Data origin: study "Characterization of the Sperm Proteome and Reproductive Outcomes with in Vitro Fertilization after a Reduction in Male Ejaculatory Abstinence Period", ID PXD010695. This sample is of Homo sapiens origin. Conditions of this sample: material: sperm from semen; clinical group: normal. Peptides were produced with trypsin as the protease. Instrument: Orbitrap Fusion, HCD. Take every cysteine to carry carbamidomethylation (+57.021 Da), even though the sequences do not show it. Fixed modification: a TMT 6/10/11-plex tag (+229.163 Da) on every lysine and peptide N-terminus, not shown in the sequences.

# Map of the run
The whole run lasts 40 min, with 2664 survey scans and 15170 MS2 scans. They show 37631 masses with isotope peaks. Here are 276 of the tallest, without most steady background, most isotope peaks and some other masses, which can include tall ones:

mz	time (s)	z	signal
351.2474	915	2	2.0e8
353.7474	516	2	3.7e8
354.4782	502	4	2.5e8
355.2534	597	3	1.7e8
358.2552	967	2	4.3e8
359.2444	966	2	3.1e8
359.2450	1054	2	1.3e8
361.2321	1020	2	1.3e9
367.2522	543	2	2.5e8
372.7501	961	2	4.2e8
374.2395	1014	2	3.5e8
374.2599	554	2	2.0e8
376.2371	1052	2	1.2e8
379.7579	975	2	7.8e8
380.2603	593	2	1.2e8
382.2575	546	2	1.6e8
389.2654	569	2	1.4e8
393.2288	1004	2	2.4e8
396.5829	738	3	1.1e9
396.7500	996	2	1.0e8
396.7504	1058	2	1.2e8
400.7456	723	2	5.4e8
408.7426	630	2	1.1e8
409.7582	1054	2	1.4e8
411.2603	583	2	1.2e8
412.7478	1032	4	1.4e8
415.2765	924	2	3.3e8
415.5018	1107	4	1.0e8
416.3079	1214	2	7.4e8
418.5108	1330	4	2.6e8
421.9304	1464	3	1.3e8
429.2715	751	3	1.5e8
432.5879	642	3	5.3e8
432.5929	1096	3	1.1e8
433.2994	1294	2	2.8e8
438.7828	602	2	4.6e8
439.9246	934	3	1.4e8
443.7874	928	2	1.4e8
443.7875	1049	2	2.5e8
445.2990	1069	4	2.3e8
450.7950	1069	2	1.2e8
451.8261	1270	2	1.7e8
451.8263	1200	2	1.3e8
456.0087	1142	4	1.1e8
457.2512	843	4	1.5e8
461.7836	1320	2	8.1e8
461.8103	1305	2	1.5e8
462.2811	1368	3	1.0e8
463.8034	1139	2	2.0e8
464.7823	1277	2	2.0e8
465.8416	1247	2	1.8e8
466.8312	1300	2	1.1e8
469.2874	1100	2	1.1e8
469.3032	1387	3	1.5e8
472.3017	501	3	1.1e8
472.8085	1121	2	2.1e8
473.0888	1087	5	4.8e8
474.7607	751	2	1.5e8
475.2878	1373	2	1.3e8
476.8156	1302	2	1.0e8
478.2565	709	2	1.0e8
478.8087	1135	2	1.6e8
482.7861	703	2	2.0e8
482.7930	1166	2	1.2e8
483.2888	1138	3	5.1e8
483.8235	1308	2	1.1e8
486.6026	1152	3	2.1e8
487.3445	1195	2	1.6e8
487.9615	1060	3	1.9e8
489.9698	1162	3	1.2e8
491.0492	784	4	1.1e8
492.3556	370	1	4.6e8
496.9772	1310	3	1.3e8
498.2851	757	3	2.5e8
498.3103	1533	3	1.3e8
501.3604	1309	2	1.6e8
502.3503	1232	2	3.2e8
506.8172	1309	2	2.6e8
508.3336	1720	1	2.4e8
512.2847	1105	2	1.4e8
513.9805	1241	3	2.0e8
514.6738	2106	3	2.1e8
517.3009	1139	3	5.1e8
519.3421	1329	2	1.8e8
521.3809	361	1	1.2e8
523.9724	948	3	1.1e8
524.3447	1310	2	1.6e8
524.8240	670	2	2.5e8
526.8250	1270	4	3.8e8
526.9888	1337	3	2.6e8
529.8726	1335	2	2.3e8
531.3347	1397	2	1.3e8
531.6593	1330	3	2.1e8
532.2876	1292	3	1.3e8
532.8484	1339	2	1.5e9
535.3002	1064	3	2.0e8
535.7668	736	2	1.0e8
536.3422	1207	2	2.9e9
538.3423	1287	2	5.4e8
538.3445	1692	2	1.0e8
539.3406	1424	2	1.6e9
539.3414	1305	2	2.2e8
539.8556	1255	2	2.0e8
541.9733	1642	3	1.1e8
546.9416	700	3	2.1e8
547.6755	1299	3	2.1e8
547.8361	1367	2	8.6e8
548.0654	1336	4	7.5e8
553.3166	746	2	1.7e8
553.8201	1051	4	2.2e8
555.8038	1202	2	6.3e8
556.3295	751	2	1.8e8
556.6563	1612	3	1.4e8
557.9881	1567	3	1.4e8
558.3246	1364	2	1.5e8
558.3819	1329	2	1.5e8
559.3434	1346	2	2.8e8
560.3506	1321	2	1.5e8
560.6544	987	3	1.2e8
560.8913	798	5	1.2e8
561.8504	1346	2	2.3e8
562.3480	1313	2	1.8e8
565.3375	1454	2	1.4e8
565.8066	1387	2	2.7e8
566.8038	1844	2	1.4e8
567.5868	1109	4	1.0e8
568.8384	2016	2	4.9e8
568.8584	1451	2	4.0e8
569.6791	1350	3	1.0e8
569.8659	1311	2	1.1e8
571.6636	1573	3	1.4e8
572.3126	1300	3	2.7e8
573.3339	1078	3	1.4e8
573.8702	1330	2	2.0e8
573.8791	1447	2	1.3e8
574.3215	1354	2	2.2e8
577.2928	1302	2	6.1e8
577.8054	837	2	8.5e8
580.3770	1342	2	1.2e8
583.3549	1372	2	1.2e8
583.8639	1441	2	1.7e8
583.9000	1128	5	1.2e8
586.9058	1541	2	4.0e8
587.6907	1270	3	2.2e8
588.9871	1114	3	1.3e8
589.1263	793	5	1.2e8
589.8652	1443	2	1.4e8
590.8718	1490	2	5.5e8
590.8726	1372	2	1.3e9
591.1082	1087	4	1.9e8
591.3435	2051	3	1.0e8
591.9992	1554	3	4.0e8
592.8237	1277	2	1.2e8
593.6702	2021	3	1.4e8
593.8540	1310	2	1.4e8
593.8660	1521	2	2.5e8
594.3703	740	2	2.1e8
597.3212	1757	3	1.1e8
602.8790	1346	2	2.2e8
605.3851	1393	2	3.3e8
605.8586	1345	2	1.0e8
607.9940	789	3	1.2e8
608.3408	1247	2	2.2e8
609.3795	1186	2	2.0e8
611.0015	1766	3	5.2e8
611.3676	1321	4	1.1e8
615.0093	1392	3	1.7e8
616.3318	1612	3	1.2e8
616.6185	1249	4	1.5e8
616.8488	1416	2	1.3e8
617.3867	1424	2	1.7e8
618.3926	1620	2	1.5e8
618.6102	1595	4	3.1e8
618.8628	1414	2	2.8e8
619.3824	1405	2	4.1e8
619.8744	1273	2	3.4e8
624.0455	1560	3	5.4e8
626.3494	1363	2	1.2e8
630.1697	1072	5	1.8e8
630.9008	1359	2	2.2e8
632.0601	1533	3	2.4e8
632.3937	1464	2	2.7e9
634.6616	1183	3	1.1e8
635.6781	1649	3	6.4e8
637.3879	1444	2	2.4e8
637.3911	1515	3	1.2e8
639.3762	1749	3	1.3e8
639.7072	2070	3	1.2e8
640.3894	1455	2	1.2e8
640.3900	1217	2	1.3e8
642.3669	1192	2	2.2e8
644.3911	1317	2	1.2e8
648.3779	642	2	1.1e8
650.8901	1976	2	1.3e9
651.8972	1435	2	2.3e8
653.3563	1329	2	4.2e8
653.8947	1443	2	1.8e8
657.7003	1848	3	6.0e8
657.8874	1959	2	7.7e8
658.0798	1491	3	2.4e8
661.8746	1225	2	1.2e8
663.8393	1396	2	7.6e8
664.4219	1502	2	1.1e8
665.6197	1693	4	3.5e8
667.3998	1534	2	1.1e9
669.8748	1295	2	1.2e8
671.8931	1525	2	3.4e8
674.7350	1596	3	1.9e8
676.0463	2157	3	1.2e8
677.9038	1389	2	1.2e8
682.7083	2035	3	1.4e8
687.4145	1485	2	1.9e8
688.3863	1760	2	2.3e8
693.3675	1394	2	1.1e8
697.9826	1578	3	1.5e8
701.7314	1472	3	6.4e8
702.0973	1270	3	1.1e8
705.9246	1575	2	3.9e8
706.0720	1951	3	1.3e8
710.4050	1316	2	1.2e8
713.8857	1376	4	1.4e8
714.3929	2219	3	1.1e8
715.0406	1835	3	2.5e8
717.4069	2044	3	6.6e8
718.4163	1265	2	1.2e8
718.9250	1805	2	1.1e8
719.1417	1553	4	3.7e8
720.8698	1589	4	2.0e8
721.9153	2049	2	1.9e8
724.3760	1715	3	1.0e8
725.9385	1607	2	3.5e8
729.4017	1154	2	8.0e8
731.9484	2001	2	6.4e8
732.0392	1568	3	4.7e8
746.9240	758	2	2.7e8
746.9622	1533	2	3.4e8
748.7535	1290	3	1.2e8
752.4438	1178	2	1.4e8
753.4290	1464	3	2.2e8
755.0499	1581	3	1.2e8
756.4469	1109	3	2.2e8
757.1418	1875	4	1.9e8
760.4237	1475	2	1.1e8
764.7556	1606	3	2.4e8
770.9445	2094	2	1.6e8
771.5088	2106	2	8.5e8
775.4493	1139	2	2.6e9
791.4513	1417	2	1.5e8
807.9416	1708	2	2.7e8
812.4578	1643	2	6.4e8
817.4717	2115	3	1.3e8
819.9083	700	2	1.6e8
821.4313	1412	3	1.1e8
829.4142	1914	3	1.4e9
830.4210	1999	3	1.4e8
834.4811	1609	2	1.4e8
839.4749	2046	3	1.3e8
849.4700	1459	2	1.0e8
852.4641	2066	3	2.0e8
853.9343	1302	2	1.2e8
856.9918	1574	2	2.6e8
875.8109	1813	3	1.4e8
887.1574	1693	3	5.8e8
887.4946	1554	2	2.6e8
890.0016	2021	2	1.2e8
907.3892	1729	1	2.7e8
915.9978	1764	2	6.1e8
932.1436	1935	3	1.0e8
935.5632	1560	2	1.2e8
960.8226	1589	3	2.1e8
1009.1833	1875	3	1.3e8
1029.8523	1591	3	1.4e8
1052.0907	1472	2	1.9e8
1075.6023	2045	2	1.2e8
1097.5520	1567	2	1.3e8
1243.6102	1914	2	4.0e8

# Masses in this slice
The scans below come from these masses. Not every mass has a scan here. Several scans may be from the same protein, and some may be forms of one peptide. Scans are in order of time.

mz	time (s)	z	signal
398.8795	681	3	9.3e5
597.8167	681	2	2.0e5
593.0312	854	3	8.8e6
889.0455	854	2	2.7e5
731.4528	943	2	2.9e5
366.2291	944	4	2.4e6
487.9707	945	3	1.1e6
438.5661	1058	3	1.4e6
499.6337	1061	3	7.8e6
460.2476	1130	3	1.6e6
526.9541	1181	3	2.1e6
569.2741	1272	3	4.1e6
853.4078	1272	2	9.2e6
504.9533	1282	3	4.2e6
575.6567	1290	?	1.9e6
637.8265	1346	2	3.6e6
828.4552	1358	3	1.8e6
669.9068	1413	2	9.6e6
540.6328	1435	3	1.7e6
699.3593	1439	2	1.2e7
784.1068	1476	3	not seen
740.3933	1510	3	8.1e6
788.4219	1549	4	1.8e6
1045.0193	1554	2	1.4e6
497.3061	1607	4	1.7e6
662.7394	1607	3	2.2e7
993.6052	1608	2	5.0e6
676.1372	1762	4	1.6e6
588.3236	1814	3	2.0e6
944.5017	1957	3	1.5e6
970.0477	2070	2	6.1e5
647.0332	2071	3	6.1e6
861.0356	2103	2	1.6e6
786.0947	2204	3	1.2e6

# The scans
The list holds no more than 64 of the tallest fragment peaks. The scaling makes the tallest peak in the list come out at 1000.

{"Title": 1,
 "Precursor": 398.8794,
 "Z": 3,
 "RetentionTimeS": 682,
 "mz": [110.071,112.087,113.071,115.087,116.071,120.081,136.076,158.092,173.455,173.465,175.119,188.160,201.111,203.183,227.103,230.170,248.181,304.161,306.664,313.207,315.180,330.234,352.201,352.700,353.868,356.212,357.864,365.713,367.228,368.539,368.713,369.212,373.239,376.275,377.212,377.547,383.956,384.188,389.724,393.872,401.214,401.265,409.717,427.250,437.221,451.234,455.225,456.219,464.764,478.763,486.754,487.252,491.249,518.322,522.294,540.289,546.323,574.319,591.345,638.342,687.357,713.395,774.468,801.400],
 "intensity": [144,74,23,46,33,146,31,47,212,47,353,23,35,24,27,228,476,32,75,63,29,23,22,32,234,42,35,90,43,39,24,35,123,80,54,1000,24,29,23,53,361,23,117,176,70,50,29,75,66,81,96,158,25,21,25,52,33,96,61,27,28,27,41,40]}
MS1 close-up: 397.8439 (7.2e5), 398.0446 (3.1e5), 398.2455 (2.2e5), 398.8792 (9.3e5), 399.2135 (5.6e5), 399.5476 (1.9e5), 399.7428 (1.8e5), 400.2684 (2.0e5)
Match: M(ox)NFRPER, 98%
Source protein: Prolyl endopeptidase-like (PREPL, Q4J6C6)
Peaks accounted for: {"112.087": "immonium R-NH3", "120.081": "immonium F", "158.092": "y1-NH3", "175.119": "y1", "201.111": "y3^2+", "230.170": "tag ion", "304.161": "y2", "352.700": "y5^2+", "377.547": "parent-CH4SO^3+", "384.188": "y3-NH3", "401.214": "y3", "409.717": "y6^2+", "427.250": "b2-CH4SO", "491.249": "b2", "540.289": "y4-NH3", "574.319": "b3-CH4SO", "687.357": "y5-NH3", "801.400": "y6-NH3"}

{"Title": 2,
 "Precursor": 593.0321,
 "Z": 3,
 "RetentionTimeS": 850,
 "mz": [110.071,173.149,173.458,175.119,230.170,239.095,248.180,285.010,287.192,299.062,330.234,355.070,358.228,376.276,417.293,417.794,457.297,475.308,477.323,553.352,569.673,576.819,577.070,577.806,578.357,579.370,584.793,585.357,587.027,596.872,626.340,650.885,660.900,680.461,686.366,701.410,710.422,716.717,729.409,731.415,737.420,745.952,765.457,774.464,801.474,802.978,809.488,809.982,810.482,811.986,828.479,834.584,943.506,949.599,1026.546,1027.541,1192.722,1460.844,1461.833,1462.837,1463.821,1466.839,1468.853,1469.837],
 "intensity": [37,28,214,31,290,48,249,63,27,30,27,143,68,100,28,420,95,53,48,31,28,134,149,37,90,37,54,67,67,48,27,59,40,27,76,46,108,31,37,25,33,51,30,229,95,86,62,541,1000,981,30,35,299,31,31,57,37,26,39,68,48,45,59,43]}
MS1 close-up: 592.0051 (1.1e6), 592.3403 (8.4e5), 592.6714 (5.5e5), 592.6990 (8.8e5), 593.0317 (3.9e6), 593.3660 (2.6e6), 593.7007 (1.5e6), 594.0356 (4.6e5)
Match: GAVQSGVDKTK, 99%
Source protein: Perilipin-3 (PLIN3, O60664)
Peaks accounted for: {"230.170": "tag ion", "287.192": "b1", "330.234": "a2", "358.228": "b2", "376.276": "y1", "417.794": "y3^2+", "457.297": "b3", "475.308": "y4^2+", "477.323": "y2", "553.352": "y6^2+", "585.357": "b4", "587.027": "parent-H2O^3+", "596.872": "y7^2+", "650.885": "b9^2+", "660.900": "y8^2+", "701.410": "b10^2+", "729.409": "b6", "745.952": "y10^2+", "828.479": "b7", "834.584": "y3", "943.506": "b8", "949.599": "y4", "1192.722": "y7"}

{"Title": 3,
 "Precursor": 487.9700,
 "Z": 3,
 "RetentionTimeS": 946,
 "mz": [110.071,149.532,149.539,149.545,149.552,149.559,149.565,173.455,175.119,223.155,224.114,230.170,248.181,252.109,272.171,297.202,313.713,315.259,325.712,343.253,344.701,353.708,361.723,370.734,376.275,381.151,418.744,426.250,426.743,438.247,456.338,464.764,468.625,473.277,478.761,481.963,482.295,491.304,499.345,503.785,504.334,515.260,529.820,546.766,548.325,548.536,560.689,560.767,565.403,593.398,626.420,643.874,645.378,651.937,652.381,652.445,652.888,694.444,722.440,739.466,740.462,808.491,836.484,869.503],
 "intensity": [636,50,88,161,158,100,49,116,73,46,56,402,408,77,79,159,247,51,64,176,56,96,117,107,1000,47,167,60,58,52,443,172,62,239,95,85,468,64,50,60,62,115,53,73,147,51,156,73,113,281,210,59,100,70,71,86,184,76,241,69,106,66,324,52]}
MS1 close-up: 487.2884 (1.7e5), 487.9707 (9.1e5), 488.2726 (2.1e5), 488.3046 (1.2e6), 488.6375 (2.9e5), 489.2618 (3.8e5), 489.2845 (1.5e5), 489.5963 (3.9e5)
Match: LLHENHLK, 99%
Source protein: Anoctamin-6 (ANO6, Q4KMQ2)
Peaks accounted for: {"110.071": "immonium H", "224.114": "internal NH-CO", "230.170": "tag ion", "252.109": "internal NH", "297.202": "b3^2+", "313.713": "y3^2+", "315.259": "a1", "343.253": "b1", "361.723": "b4^2+", "370.734": "y4^2+", "376.275": "y1", "381.151": "internal HEN", "418.744": "b5^2+", "426.250": "y5-H2O^2+", "426.743": "y5-NH3^2+", "456.338": "b2", "478.761": "b6-NH3^2+", "481.963": "parent-H2O^3+", "482.295": "parent-NH3^3+", "503.785": "y6^2+", "565.403": "a3", "593.398": "b3", "626.420": "y3", "694.444": "a4", "722.440": "b4", "740.462": "y4", "808.491": "a5", "836.484": "b5", "869.503": "y5"}

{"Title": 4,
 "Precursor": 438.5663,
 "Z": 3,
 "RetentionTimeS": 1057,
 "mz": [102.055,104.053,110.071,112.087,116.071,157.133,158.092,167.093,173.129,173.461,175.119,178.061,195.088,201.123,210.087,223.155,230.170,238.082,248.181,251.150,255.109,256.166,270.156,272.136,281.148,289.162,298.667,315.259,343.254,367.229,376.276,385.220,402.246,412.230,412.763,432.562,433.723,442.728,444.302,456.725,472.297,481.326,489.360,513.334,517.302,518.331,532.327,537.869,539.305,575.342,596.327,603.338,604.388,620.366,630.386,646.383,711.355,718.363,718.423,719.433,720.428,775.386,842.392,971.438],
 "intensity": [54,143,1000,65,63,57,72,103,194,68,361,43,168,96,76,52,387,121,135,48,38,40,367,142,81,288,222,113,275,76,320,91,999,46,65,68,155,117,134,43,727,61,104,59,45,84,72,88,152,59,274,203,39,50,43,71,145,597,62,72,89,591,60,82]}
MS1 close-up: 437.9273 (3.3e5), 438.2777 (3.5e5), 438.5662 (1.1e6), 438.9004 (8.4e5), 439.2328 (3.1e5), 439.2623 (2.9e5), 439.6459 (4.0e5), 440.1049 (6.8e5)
Match: LEMDGHLNR, 99%
Source protein: 45 kDa calcium-binding protein (SDF4, Q9BRK5)
Peaks accounted for: {"102.055": "immonium E", "104.053": "immonium M", "110.071": "immonium H", "112.087": "immonium R-NH3", "158.092": "y1-NH3", "167.093": "internal GH-CO", "175.119": "y1", "195.088": "internal GH", "223.155": "internal HL-CO", "230.170": "tag ion", "251.150": "internal HL", "270.156": "y4^2+", "272.136": "y2-NH3", "289.162": "y2", "298.667": "y5^2+", "315.259": "a1", "343.254": "b1", "385.220": "y3-NH3", "402.246": "y3", "432.562": "parent-H2O^3+", "444.302": "a2", "456.725": "b6^2+", "472.297": "b2", "539.305": "y4", "575.342": "a3", "596.327": "y5", "603.338": "b3", "711.355": "y6", "718.363": "b4", "775.386": "b5", "842.392": "y7", "971.438": "y8"}

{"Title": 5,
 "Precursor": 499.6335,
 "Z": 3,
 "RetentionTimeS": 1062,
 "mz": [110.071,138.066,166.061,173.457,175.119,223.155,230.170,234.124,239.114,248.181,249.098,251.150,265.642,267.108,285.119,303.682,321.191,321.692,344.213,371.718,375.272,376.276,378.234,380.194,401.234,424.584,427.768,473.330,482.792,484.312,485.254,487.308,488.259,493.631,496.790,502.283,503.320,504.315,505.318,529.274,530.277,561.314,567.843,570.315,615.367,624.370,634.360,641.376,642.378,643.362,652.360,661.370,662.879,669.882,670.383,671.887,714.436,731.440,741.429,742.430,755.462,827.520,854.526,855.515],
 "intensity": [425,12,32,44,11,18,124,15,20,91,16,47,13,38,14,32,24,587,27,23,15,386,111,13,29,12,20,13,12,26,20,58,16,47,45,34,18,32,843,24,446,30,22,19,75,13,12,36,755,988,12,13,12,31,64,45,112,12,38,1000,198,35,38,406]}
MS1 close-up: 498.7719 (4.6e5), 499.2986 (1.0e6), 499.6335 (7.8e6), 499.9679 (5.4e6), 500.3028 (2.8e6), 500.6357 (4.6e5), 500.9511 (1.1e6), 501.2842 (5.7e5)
Match: NGELVIHEK, 99%
Source protein: Tumor necrosis factor ligand superfamily member 10 (TNFSF10, P50591)
Peaks accounted for: {"110.071": "immonium H", "223.155": "internal IH-CO", "230.170": "tag ion", "239.114": "internal HE-CO", "249.098": "internal HE-H2O", "251.150": "internal IH", "267.108": "internal HE", "321.692": "y3^2+", "344.213": "b1", "376.276": "y1", "378.234": "y4^2+", "380.194": "internal IHE", "401.234": "b2", "427.768": "y5^2+", "484.312": "y6^2+", "487.308": "y2-H2O", "493.631": "parent-H2O^3+", "496.790": "b7^2+", "502.283": "a3", "505.318": "y2", "530.277": "b3", "561.314": "b8^2+", "615.367": "a4", "624.370": "y3-H2O", "642.378": "y3", "643.362": "b4", "714.436": "a5", "742.430": "b5", "755.462": "y4", "827.520": "a6", "854.526": "y5", "855.515": "b6"}

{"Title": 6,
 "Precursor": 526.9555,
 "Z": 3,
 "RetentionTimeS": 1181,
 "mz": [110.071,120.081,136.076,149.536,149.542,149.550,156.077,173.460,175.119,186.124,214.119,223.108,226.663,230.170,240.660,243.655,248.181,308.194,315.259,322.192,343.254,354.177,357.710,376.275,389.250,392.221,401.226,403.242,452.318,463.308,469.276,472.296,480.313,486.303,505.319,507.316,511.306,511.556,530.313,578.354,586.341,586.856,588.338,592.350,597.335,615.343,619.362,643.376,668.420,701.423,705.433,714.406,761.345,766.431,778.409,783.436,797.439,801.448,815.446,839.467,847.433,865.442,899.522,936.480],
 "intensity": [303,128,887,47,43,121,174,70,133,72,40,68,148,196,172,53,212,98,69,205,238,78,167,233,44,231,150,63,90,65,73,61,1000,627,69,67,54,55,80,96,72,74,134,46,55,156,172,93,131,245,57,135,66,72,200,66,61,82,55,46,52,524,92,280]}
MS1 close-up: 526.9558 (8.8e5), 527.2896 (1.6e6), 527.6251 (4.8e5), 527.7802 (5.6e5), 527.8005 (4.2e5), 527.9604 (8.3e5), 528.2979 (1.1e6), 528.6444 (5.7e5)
Match: LHYASYEPTIR, 99%
Source protein: Sperm-associated antigen 16 protein (SPAG16, Q8N0X2)
Peaks accounted for: {"110.071": "immonium H", "136.076": "immonium Y", "175.119": "y1", "186.124": "y3-H2O^2+", "230.170": "tag ion", "240.660": "b2^2+", "243.655": "y4^2+", "315.259": "a1", "322.192": "b3^2+", "343.254": "b1", "357.710": "b4^2+", "389.250": "y3", "392.221": "b5-H2O^2+", "401.226": "b5^2+", "452.318": "a2", "469.276": "y4-NH3", "480.313": "b2", "486.303": "y4", "597.335": "y5-H2O", "615.343": "y5", "643.376": "b3", "778.409": "y6", "783.436": "b5-H2O", "801.448": "b5", "847.433": "y7-H2O", "865.442": "y7", "936.480": "y8"}
Probable second peptide in the scan: IENQTFNEK (3+), giving y1 376.275, b2 472.296, y2 505.319, b3 586.341, y3 619.362, y4 766.431, b5 815.446

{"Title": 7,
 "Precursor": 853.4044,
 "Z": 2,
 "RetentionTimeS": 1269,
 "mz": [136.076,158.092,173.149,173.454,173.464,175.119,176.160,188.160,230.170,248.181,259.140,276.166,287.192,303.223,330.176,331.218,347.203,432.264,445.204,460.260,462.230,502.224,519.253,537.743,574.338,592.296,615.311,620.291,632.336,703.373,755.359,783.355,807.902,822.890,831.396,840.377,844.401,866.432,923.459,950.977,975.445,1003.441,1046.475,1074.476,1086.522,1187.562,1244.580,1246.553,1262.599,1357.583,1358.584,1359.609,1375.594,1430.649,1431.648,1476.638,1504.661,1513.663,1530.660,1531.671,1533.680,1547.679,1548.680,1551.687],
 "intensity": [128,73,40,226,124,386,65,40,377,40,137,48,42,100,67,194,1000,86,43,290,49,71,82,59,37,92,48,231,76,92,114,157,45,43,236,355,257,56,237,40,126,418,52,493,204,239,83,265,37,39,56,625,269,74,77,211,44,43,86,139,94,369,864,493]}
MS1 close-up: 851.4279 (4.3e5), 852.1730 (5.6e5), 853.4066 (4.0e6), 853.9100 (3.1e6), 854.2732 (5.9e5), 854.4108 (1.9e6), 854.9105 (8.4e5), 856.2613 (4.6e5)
Match: TECYGYALGDATR, 99%
Source protein: Serine/threonine-protein phosphatase 5 (PPP5C, P53041)
Peaks accounted for: {"136.076": "immonium Y", "158.092": "y1-NH3", "175.119": "y1", "230.170": "tag ion", "259.140": "y2-NH3", "276.166": "y2", "303.223": "a1", "330.176": "y3-NH3", "331.218": "b1", "347.203": "y3", "432.264": "a2", "445.204": "y4-NH3", "460.260": "b2", "462.230": "y4", "502.224": "y5-NH3", "519.253": "y5", "592.296": "a3", "615.311": "y6-NH3", "620.291": "b3", "632.336": "y6", "703.373": "y7", "755.359": "a4", "783.355": "b4", "840.377": "b5", "844.401": "parent-H2O^2+", "866.432": "y8", "923.459": "y9", "975.445": "a6", "1003.441": "b6", "1046.475": "a7", "1074.476": "b7", "1086.522": "y10", "1187.562": "b8", "1244.580": "b9", "1246.553": "y11", "1357.583": "y12-H2O", "1358.584": "y12-H2O isotope", "1359.609": "b10", "1375.594": "y12", "1430.649": "b11", "1431.648": "b11 isotope"}

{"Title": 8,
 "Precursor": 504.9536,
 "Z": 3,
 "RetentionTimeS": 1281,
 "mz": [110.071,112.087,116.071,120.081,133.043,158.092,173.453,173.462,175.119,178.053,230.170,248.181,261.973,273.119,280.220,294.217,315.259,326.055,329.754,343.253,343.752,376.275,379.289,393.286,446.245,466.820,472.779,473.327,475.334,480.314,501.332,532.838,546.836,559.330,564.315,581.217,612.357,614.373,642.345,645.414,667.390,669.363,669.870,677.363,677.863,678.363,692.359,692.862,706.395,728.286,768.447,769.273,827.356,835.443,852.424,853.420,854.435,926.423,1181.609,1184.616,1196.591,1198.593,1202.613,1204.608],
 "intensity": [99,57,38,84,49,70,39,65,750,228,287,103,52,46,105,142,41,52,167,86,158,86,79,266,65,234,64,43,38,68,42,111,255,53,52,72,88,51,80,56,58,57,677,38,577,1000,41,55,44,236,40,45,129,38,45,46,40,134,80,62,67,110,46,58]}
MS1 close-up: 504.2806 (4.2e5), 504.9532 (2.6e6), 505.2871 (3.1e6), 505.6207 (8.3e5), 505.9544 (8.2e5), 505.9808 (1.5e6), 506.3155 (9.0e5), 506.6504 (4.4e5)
Match: KVVFCMDR, 99%
Source protein: DnaJ homolog subfamily C member 7 (DNAJC7, Q99615)
Peaks accounted for: {"112.087": "immonium R-NH3", "120.081": "immonium F", "133.043": "immonium C(cam)", "158.092": "y1-NH3", "175.119": "y1", "230.170": "tag ion", "273.119": "y2-NH3", "294.217": "b1^2+", "343.752": "b2^2+", "393.286": "b3^2+", "466.820": "b4^2+", "546.836": "b5^2+", "581.217": "y4", "612.357": "b6^2+", "669.870": "b7^2+", "728.286": "y5", "827.356": "y6", "926.423": "y7"}

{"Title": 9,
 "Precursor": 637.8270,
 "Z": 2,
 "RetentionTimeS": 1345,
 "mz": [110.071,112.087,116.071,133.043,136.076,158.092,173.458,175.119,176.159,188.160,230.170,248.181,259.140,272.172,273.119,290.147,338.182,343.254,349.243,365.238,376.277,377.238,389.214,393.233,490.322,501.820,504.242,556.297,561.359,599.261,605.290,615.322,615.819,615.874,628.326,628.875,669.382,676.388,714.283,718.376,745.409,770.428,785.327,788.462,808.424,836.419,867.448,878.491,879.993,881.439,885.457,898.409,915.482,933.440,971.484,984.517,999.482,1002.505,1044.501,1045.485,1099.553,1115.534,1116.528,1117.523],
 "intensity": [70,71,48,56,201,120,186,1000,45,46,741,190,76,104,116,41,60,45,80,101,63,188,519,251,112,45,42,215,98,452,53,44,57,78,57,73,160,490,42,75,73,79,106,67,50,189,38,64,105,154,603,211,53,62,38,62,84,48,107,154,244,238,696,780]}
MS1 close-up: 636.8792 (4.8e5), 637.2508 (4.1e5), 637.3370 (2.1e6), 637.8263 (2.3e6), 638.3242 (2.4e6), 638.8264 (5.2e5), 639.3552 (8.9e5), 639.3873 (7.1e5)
Match: FIADCYTR, 99%
Source protein: Ubiquitin carboxyl-terminal hydrolase 24 (USP24, Q9UPU5)
Peaks accounted for: {"112.087": "immonium R-NH3", "133.043": "immonium C(cam)", "136.076": "immonium Y", "158.092": "y1-NH3", "175.119": "y1", "230.170": "tag ion", "259.140": "y2-NH3", "349.243": "a1", "377.238": "b1", "490.322": "b2", "561.359": "b3", "599.261": "y4", "676.388": "b4", "714.283": "y5", "785.327": "y6", "808.424": "a5", "836.419": "b5", "898.409": "y7", "971.484": "a6", "999.482": "b6"}

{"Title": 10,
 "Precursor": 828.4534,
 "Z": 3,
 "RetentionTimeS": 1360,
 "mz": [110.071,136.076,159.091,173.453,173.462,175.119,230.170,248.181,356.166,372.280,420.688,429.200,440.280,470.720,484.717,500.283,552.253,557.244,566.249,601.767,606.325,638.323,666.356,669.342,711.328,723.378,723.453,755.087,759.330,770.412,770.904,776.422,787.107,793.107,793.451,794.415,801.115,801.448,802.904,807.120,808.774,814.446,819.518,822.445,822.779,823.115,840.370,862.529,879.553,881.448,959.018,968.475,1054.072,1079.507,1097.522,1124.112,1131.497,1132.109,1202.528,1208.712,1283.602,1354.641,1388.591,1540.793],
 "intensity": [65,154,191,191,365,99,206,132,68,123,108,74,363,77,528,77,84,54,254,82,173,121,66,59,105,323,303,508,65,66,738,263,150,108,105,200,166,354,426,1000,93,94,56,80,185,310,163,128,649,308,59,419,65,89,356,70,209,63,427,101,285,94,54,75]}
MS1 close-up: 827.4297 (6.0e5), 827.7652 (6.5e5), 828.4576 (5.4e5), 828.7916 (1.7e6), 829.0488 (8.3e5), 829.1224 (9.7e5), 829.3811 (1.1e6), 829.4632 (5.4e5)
Match: M(ox)IMATNRPDTLDPALLRPGR, 50%; else MIM(ox)ATNRPDTLDPALLRPGR, 10%; else none of these, 40%
Source protein: 26S proteasome regulatory subunit 10B (PSMC6, P62333), if the peptide is right
Peaks accounted for (first sequence): {"175.119": "y1", "230.170": "tag ion", "440.280": "y8^2+", "638.323": "b9^2+", "802.904": "b12^2+", "807.120": "parent-CH4SO^3+", "822.445": "parent-H2O^3+", "822.779": "parent-NH3^3+", "823.115": "parent-NH3^3+ isotope", "862.529": "y8-NH3", "879.553": "y8", "1054.072": "y19^2+", "1208.712": "y11", "1540.793": "b12-CH4SO"}

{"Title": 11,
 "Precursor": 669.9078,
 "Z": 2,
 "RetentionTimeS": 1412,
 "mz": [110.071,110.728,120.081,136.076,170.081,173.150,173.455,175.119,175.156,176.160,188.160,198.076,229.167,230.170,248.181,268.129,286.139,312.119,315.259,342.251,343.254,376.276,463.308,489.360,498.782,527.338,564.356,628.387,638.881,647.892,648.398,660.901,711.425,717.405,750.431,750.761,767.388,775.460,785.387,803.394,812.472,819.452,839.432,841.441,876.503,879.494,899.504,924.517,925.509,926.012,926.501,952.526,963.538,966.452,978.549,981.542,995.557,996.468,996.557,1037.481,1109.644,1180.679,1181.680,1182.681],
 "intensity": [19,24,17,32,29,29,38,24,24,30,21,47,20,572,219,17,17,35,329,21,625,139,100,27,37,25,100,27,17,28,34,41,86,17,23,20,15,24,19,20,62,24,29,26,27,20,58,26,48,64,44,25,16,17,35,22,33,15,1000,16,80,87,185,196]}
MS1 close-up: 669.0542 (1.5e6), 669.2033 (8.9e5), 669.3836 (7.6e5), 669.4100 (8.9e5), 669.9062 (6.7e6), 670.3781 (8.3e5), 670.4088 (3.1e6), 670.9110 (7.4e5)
Match: LPSTFTSK, 99%
Source protein: Arrestin domain-containing protein 5 (ARRDC5, A6NEK1)
Peaks accounted for: {"120.081": "immonium F", "230.170": "tag ion", "268.129": "internal PST-H2O", "286.139": "internal PST", "315.259": "a1", "343.254": "b1", "376.276": "y1", "463.308": "y2", "498.782": "y7^2+", "527.338": "b3", "564.356": "y3", "628.387": "b4", "660.901": "parent-H2O^2+", "711.425": "y4", "775.460": "b5", "812.472": "y5", "876.503": "b6", "899.504": "y6", "963.538": "b7", "978.549": "y7-H2O", "996.557": "y7"}

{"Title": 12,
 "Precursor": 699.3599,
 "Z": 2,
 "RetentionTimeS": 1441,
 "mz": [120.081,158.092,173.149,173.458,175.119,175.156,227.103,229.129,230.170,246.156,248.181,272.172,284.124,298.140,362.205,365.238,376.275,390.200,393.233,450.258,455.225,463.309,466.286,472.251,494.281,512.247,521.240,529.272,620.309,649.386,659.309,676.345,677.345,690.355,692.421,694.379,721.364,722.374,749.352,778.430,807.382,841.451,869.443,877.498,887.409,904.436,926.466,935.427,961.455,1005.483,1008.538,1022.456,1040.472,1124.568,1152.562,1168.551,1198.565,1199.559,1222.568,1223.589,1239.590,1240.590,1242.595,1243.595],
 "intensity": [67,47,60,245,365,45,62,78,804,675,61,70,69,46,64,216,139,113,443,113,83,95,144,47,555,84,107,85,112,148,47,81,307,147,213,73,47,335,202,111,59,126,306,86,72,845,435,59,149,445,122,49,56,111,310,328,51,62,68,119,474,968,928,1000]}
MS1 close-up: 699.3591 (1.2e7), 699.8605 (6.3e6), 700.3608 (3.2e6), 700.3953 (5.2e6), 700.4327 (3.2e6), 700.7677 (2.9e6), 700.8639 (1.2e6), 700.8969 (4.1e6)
Match: YTPMFGPEAR, 99%
Source protein: Sphingomyelin phosphodiesterase 4 (SMPD4, Q9NXE4)
Peaks accounted for: {"120.081": "immonium F", "158.092": "y1-NH3", "175.119": "y1", "227.103": "internal PE", "229.129": "y2-NH3", "230.170": "tag ion", "246.156": "y2", "284.124": "internal GPE", "298.140": "internal PEA", "365.238": "a1", "393.233": "b1", "455.225": "y4-NH3", "466.286": "a2", "472.251": "y4", "494.281": "b2", "512.247": "y5-NH3", "529.272": "y5", "659.309": "y6-NH3", "676.345": "y6", "690.355": "parent-H2O^2+", "694.379": "a4", "722.374": "b4", "807.382": "y7", "841.451": "a5", "869.443": "b5", "887.409": "y8-NH3", "904.436": "y8", "926.466": "b6", "1005.483": "y9", "1124.568": "a8", "1152.562": "b8", "1223.589": "b9"}

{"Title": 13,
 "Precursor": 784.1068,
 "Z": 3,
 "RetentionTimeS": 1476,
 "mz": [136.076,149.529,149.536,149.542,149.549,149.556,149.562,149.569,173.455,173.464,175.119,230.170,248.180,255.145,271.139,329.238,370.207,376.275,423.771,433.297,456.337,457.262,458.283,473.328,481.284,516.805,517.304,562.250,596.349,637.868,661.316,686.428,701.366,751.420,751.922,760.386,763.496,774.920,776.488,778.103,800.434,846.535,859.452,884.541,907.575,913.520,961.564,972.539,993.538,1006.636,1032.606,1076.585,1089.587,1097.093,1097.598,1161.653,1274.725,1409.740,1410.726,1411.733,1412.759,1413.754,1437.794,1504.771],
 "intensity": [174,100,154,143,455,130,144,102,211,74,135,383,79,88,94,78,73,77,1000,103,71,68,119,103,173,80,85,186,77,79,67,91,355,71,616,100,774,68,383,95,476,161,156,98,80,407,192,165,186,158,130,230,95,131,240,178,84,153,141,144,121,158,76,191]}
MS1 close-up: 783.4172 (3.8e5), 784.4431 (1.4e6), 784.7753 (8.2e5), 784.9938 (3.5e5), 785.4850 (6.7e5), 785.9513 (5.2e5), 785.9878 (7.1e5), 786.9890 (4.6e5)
Match: VEAGDVIYIEAN(deam)SGAVKR, 99%
Source protein: RuvB-like 1 (RUVBL1, Q9Y265)
Peaks accounted for: {"136.076": "immonium Y", "175.119": "y1", "230.170": "tag ion", "329.238": "b1", "423.771": "y6^2+", "458.283": "b2", "481.284": "y7^2+", "516.805": "y8^2+", "517.304": "y8^2+ isotope", "637.868": "y10^2+", "701.366": "b5", "778.103": "parent-H2O^3+", "800.434": "b6", "846.535": "y6", "913.520": "b7", "961.564": "y7", "1032.606": "y8", "1076.585": "b8", "1161.653": "y9", "1274.725": "y10", "1437.794": "y11", "1504.771": "b12"}

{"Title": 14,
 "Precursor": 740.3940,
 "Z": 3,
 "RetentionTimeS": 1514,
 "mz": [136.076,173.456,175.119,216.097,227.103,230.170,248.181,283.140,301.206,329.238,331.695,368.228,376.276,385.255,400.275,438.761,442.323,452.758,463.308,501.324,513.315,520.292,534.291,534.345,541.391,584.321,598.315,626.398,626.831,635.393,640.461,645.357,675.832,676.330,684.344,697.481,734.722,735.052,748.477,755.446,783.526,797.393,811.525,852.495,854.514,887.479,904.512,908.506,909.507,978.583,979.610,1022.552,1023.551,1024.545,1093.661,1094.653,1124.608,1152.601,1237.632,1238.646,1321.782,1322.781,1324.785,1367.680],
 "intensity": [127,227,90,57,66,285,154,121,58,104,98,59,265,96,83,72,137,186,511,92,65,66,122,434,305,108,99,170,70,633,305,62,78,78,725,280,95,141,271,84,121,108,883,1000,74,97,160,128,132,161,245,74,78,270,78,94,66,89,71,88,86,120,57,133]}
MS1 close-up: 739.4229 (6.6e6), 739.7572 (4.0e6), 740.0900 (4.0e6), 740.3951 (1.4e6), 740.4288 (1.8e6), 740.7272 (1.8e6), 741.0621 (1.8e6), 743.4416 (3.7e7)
Match: RFEIEYQGDPELQPIR, 99%
Source protein: Sphingomyelin phosphodiesterase 4 (SMPD4, Q9NXE4)
Peaks accounted for: {"136.076": "immonium Y", "175.119": "y1", "230.170": "tag ion", "331.695": "b3^2+", "368.228": "y3-NH3", "385.255": "y3", "452.758": "b5^2+", "513.315": "y4", "534.291": "b6^2+", "598.315": "b7^2+", "626.398": "y5", "626.831": "b8^2+", "645.357": "b3-NH3", "675.832": "b9-NH3^2+", "676.330": "b9-NH3^2+ isotope", "684.344": "b9^2+", "734.722": "parent-NH3^3+", "735.052": "parent-NH3^3+ isotope", "755.446": "y6", "797.393": "b11^2+", "852.495": "y7", "887.479": "b5-NH3", "904.512": "b5", "1024.545": "y9", "1152.601": "y10", "1367.680": "b9"}
Probable second peptide in the scan: VIVVGNPANTNCLTASK (3+), giving y1 376.276, b2 442.323, y2 463.308, y3 534.345, b3 541.391, y4 635.393, b4 640.461, b5 697.481, y5 748.477, b6 811.525, y6 908.506, b8 979.610, y7 1022.552, b9 1093.661

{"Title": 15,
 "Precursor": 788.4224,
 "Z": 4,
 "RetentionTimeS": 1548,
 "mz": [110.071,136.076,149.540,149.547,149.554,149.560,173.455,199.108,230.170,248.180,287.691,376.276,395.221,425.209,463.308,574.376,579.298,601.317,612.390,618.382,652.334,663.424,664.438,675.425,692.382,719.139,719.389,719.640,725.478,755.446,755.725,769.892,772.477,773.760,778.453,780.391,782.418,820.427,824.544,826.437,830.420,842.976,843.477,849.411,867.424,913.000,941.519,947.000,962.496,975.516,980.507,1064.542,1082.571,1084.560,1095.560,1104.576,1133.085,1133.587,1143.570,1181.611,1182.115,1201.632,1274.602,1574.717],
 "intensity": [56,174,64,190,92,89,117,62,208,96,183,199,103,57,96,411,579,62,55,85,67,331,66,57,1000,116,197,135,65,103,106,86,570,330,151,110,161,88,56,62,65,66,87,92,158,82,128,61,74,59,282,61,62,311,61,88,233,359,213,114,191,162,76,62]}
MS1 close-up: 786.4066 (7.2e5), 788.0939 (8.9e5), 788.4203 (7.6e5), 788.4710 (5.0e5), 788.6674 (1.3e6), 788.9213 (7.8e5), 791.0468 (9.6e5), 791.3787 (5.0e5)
Match: SFDIPPPPMDEKHPYYN(deam)SISK, 90%
Source protein: Phosphoglycerate mutase 2 (PGAM2, P15259)
Peaks accounted for: {"110.071": "immonium H", "136.076": "immonium Y", "230.170": "tag ion", "376.276": "y1", "463.308": "y2", "579.298": "b3", "601.317": "y8^2+", "663.424": "y4", "692.382": "b4", "755.725": "y15^3+", "778.453": "y5", "820.427": "y17^3+", "913.000": "y11^2+", "941.519": "y6", "975.516": "b13^2+", "1084.560": "y14^2+", "1104.576": "y7", "1133.085": "y15^2+", "1133.587": "y15^2+ isotope", "1181.611": "y16^2+", "1182.115": "y16^2+ isotope", "1201.632": "y8"}

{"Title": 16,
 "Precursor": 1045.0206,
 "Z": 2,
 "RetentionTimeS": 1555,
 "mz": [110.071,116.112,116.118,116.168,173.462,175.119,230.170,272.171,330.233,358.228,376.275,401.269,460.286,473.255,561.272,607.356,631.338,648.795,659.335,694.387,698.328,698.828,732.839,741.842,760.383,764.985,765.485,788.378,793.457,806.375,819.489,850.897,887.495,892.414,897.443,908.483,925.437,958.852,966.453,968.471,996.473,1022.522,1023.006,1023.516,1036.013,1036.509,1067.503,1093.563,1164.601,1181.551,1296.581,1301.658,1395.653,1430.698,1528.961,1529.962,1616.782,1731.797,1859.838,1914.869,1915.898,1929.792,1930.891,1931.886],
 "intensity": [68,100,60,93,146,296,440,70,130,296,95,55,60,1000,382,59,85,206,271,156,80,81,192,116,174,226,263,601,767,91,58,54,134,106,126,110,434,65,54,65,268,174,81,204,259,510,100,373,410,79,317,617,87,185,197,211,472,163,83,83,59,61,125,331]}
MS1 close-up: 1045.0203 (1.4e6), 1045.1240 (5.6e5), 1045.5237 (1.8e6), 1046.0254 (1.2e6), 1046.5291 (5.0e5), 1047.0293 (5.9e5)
Match: QDWEHAANDVSFATIR, 99%
Source protein: Signal transducer and activator of transcription 1-alpha/beta (STAT1, P42224)
Peaks accounted for: {"110.071": "immonium H", "175.119": "y1", "230.170": "tag ion", "330.233": "a1", "358.228": "b1", "460.286": "y4", "473.255": "b2", "607.356": "y5", "631.338": "a3", "648.795": "b9^2+", "659.335": "b3", "694.387": "y6", "698.328": "b10^2+", "698.828": "b10^2+ isotope", "732.839": "b11-H2O^2+", "741.842": "b11^2+", "760.383": "a4", "788.378": "b4", "793.457": "y7", "806.375": "b12-H2O^2+", "850.897": "b13^2+", "892.414": "b14-H2O^2+", "897.443": "a5", "908.483": "y8", "925.437": "b5", "996.473": "b6", "1022.522": "y9", "1036.013": "parent-H2O^2+", "1036.509": "parent-NH3^2+", "1067.503": "b7", "1093.563": "y10", "1164.601": "y11", "1181.551": "b8", "1296.581": "b9", "1301.658": "y12", "1395.653": "b10", "1430.698": "y13", "1616.782": "y14", "1731.797": "y15"}

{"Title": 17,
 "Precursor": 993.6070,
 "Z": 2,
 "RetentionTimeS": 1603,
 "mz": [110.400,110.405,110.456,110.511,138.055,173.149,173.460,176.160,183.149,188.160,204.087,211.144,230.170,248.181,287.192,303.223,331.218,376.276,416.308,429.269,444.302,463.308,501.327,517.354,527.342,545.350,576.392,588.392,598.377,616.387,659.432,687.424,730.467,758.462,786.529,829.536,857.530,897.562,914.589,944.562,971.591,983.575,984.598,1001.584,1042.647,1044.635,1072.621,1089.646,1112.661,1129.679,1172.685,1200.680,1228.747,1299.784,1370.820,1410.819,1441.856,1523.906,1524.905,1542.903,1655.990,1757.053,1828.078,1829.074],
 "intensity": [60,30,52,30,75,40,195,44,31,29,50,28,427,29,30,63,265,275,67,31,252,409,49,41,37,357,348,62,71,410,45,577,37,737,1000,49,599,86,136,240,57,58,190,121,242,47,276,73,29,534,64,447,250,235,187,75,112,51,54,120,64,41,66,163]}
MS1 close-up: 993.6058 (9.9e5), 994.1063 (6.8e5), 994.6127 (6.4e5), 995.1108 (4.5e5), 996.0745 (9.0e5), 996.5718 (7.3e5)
Match: TLTAAAVSGAQPILSK, 99%
Source protein: Perilipin-3 (PLIN3, O60664)
Peaks accounted for: {"183.149": "internal PI-CO", "211.144": "internal PI", "230.170": "tag ion", "303.223": "a1", "331.218": "b1", "376.276": "y1", "416.308": "a2", "444.302": "b2", "463.308": "y2", "517.354": "a3", "527.342": "b3-H2O", "545.350": "b3", "576.392": "y3", "588.392": "a4", "598.377": "b4-H2O", "616.387": "b4", "659.432": "a5", "687.424": "b5", "730.467": "a6", "758.462": "b6", "786.529": "y5", "829.536": "a7", "857.530": "b7", "897.562": "y6-NH3", "914.589": "y6", "944.562": "b8", "983.575": "b9-H2O", "984.598": "parent-H2O^2+", "1001.584": "b9", "1042.647": "y8", "1072.621": "b10", "1112.661": "y9-NH3", "1129.679": "y9", "1172.685": "a11", "1200.680": "b11", "1228.747": "y10", "1299.784": "y11", "1370.820": "y12", "1410.819": "b13", "1441.856": "y13", "1523.906": "b14", "1524.905": "y14-H2O", "1542.903": "y14", "1655.990": "y15"}

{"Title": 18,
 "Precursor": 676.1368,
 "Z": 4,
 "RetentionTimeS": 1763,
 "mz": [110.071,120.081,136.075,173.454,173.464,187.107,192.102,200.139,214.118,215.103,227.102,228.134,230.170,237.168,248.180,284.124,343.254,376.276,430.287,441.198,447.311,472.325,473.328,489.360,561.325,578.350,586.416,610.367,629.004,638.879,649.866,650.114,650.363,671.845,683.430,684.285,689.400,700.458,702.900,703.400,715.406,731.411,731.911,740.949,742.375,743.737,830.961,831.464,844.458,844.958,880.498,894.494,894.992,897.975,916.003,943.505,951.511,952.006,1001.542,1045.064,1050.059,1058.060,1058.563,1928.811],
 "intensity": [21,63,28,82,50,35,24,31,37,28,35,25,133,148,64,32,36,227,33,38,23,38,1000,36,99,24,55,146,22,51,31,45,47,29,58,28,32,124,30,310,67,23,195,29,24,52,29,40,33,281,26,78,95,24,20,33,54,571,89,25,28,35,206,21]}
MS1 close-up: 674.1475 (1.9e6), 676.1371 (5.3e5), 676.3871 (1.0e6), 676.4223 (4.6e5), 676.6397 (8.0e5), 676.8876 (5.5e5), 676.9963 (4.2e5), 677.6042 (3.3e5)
Match: ISMPGFKGEGPEVDVNLPK, 99%
Source protein: Neuroblast differentiation-associated protein AHNAK (AHNAK, Q09666)
Peaks accounted for: {"120.081": "immonium F", "187.107": "internal VD-CO", "200.139": "internal NL-CO", "214.118": "internal VN", "215.103": "internal VD", "227.102": "internal PE", "228.134": "internal NL", "230.170": "tag ion", "237.168": "y2^2+", "284.124": "internal EGP", "343.254": "b1", "376.276": "y1", "430.287": "b2", "441.198": "internal PEVD", "473.328": "y2", "561.325": "b3", "586.416": "y3", "610.367": "b7^2+", "638.879": "b8^2+", "683.430": "y4-NH3", "700.458": "y4", "703.400": "b9^2+", "715.406": "b5", "731.911": "b10^2+", "844.458": "b6-H2O", "844.958": "b12^2+", "894.494": "b13^2+", "894.992": "b13^2+ isotope", "952.006": "b14^2+", "1001.542": "b15^2+", "1058.563": "b16^2+"}

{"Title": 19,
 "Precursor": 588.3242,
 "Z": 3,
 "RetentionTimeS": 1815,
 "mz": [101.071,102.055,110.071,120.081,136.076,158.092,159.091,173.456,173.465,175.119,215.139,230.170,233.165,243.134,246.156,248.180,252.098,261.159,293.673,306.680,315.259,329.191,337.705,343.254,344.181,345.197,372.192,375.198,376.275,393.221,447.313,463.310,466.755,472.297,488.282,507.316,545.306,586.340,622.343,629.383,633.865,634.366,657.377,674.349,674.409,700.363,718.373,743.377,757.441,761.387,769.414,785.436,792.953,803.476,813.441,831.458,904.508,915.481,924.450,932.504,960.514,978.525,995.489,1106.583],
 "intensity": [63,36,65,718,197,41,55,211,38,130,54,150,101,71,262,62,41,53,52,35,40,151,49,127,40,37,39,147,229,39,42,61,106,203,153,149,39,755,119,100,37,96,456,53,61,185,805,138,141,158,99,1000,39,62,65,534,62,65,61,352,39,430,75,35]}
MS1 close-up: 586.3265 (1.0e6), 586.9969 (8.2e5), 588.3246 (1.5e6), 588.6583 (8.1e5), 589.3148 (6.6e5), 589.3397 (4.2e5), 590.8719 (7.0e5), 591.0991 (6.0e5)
Match: IENAQFLETIEAR, 99%
Source protein: Cilia- and flagella-associated protein 263 (CFAP263, Q9H0I3)
Peaks accounted for: {"101.071": "immonium Q", "102.055": "immonium E", "120.081": "immonium F", "158.092": "y1-NH3", "175.119": "y1", "215.139": "internal TI", "230.170": "tag ion", "233.165": "internal FL-CO", "243.134": "internal LE", "246.156": "y2", "261.159": "internal FL", "315.259": "a1", "343.254": "b1", "344.181": "internal LET", "375.198": "y3", "472.297": "b2", "488.282": "y4", "586.340": "b3", "629.383": "a4", "657.377": "b4", "700.363": "y6-H2O", "718.373": "y6", "757.441": "a5", "785.436": "b5", "813.441": "y7-H2O", "831.458": "y7", "904.508": "a6", "915.481": "b6-NH3", "932.504": "b6", "960.514": "y8-H2O", "978.525": "y8", "1106.583": "y9"}

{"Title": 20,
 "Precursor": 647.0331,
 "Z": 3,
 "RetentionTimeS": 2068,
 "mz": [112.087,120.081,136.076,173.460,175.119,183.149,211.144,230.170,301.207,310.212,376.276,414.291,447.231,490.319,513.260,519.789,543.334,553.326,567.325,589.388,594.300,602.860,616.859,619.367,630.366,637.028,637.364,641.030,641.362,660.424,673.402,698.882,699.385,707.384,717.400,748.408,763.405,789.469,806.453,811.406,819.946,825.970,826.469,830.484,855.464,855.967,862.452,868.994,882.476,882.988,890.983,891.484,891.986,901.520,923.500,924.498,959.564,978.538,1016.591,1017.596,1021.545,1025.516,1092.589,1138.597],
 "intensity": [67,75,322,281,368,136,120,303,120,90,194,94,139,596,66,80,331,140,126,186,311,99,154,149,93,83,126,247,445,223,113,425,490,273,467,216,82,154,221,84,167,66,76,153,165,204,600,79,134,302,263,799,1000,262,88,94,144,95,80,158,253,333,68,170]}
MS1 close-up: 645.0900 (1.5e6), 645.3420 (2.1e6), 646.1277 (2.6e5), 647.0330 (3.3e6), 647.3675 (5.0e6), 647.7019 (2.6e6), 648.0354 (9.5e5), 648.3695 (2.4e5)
Match: unknown

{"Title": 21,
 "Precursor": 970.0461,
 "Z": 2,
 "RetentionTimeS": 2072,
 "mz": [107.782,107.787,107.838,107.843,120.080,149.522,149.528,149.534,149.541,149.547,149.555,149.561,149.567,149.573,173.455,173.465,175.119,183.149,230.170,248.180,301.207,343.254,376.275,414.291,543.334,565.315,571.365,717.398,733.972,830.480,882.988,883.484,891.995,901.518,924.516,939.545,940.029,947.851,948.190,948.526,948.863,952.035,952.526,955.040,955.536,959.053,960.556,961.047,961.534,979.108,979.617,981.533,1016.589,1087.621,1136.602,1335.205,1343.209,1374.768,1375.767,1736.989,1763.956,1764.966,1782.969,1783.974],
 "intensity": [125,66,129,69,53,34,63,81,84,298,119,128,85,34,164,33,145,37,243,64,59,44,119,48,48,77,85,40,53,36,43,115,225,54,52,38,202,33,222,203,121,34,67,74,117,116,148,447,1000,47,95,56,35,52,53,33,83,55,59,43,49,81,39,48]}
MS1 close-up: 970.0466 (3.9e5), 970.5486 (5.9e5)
Match: ALESSIAPIVIFASNR + a sodium ion in place of a proton (+21.982 Da) (site open), 40%; else none of these, 60%
Source protein: RuvB-like 1 (RUVBL1, Q9Y265), if the peptide is right
Peaks accounted for: {"120.080": "immonium F", "175.119": "y1", "230.170": "tag ion", "301.207": "b1", "414.291": "b2", "565.315": "b3", "901.518": "y8-H2O", "961.047": "parent-H2O^2+", "961.534": "parent-NH3^2+", "1016.589": "y9", "1087.621": "y10", "1374.768": "y13", "1375.767": "y13 isotope", "1764.966": "b15"}

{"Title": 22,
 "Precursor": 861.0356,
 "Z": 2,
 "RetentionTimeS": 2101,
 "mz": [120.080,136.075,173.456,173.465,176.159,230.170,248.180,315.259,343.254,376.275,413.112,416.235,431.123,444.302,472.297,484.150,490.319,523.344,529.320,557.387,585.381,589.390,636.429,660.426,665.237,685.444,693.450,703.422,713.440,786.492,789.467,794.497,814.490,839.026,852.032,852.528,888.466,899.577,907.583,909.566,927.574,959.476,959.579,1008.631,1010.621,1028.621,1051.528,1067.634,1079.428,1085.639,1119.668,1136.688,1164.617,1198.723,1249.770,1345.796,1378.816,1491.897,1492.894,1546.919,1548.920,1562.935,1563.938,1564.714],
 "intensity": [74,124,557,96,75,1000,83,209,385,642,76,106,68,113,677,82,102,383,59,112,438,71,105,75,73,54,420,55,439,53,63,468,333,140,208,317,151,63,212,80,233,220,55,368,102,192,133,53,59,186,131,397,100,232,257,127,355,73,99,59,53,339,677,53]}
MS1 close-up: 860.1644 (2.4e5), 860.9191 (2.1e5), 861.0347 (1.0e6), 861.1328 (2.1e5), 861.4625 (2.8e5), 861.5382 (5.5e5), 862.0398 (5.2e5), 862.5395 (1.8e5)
Match: IEIQTLTGLFK, 99%
Source protein: Caspase-6 (CASP6, P55212)
Peaks accounted for: {"120.080": "immonium F", "230.170": "tag ion", "315.259": "a1", "343.254": "b1", "376.275": "y1", "444.302": "a2", "472.297": "b2", "523.344": "y2", "557.387": "a3", "585.381": "b3", "636.429": "y3", "685.444": "a4", "693.450": "y4", "713.440": "b4", "786.492": "a5", "794.497": "y5", "814.490": "b5", "852.032": "parent-H2O^2+", "852.528": "parent-NH3^2+", "899.577": "a6", "907.583": "y6", "909.566": "b6-H2O", "927.574": "b6", "1008.631": "y7", "1028.621": "b7", "1067.634": "b8-H2O", "1085.639": "b8", "1119.668": "y8-NH3", "1136.688": "y8", "1198.723": "b9", "1249.770": "y9", "1345.796": "b10", "1378.816": "y10"}

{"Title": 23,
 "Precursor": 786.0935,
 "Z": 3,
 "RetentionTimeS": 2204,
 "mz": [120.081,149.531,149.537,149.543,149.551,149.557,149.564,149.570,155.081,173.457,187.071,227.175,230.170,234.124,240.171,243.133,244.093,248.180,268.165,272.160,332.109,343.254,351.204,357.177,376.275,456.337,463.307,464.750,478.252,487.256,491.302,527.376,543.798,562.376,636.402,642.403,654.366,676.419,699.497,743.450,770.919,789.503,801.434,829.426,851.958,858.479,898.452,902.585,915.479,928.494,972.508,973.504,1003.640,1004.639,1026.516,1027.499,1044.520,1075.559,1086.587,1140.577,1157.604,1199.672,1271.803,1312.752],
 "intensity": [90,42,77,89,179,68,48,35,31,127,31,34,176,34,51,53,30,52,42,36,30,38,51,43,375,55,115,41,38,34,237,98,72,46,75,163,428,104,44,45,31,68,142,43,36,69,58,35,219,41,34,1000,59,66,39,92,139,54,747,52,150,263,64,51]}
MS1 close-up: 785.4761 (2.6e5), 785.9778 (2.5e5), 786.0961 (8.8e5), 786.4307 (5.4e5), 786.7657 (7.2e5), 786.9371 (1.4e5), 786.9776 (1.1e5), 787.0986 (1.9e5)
Match: LLADTDDLILENFYDK, 99%
Source protein: Calmegin (CLGN, O14967)
Peaks accounted for: {"120.081": "immonium F", "187.071": "internal AD", "227.175": "internal LI", "230.170": "tag ion", "243.133": "internal LE", "244.093": "internal EN", "332.109": "internal DTD", "343.254": "b1", "357.177": "internal LEN", "376.275": "y1", "456.337": "b2", "491.302": "y2", "527.376": "b3", "642.403": "b4", "654.366": "y3", "743.450": "b5", "801.434": "y4", "858.479": "b6", "898.452": "y5-NH3", "915.479": "y5", "973.504": "b7", "1026.516": "y6-H2O", "1027.499": "y6-NH3", "1044.520": "y6", "1086.587": "b8", "1140.577": "y7-NH3", "1157.604": "y7", "1199.672": "b9", "1312.752": "b10"}

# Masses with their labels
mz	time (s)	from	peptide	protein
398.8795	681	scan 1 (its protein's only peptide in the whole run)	M(ox)NFRPER	PREPL (rests on one peptide)
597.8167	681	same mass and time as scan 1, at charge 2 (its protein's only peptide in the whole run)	M(ox)NFRPER	PREPL (rests on one peptide)
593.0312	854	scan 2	GAVQSGVDKTK	PLIN3
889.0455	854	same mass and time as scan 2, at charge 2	GAVQSGVDKTK	PLIN3
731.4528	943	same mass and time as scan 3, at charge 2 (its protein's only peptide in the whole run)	LLHENHLK	ANO6 (rests on one peptide)
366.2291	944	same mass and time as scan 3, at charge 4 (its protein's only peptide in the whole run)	LLHENHLK	ANO6 (rests on one peptide)
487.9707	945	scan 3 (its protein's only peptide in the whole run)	LLHENHLK	ANO6 (rests on one peptide)
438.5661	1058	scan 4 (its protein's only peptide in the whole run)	LEMDGHLNR	SDF4 (rests on one peptide)
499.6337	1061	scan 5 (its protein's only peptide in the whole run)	NGELVIHEK	TNFSF10 (rests on one peptide)
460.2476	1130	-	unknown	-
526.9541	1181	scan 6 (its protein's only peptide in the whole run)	LHYASYEPTIR	SPAG16 (rests on one peptide)
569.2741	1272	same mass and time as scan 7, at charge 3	TECYGYALGDATR	PPP5C
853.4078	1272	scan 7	TECYGYALGDATR	PPP5C
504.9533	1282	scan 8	KVVFCMDR	DNAJC7
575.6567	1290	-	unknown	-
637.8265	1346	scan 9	FIADCYTR	USP24
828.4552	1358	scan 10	M(ox)IMATNRPDTLDPALLRPGR (uncertain)	PSMC6, if the peptide is right
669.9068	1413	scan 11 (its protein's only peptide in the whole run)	LPSTFTSK	ARRDC5 (rests on one peptide)
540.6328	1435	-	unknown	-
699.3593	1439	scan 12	YTPMFGPEAR	SMPD4
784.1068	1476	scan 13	VEAGDVIYIEAN(deam)SGAVKR	RUVBL1
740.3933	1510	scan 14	RFEIEYQGDPELQPIR	SMPD4
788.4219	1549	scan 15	SFDIPPPPMDEKHPYYN(deam)SISK	PGAM2
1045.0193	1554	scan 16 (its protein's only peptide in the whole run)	QDWEHAANDVSFATIR	STAT1 (rests on one peptide)
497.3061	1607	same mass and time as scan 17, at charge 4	TLTAAAVSGAQPILSK	PLIN3
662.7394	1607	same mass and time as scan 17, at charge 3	TLTAAAVSGAQPILSK	PLIN3
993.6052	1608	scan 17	TLTAAAVSGAQPILSK	PLIN3
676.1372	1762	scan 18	ISMPGFKGEGPEVDVNLPK	AHNAK
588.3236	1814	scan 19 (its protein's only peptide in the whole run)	IENAQFLETIEAR	CFAP263 (rests on one peptide)
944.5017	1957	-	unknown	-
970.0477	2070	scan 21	ALESSIAPIVIFASNR + a sodium ion in place of a proton (+21.982 Da) (site open) (only a guess)	RUVBL1, if the peptide is right
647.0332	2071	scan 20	unknown	-
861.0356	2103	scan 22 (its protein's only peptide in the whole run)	IEIQTLTGLFK	CASP6 (rests on one peptide)
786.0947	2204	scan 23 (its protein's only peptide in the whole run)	LLADTDDLILENFYDK	CLGN (rests on one peptide)

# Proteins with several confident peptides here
- Scans 2 and 17: 2 peptides of Perilipin-3 (PLIN3, O60664). These scans cover residues 69-84 and 156-166 of its 434 residues.
- Scans 12 and 14: 2 peptides of Sphingomyelin phosphodiesterase 4 (SMPD4, Q9NXE4). These scans cover residues 581-590 and 721-736 of its 866 residues.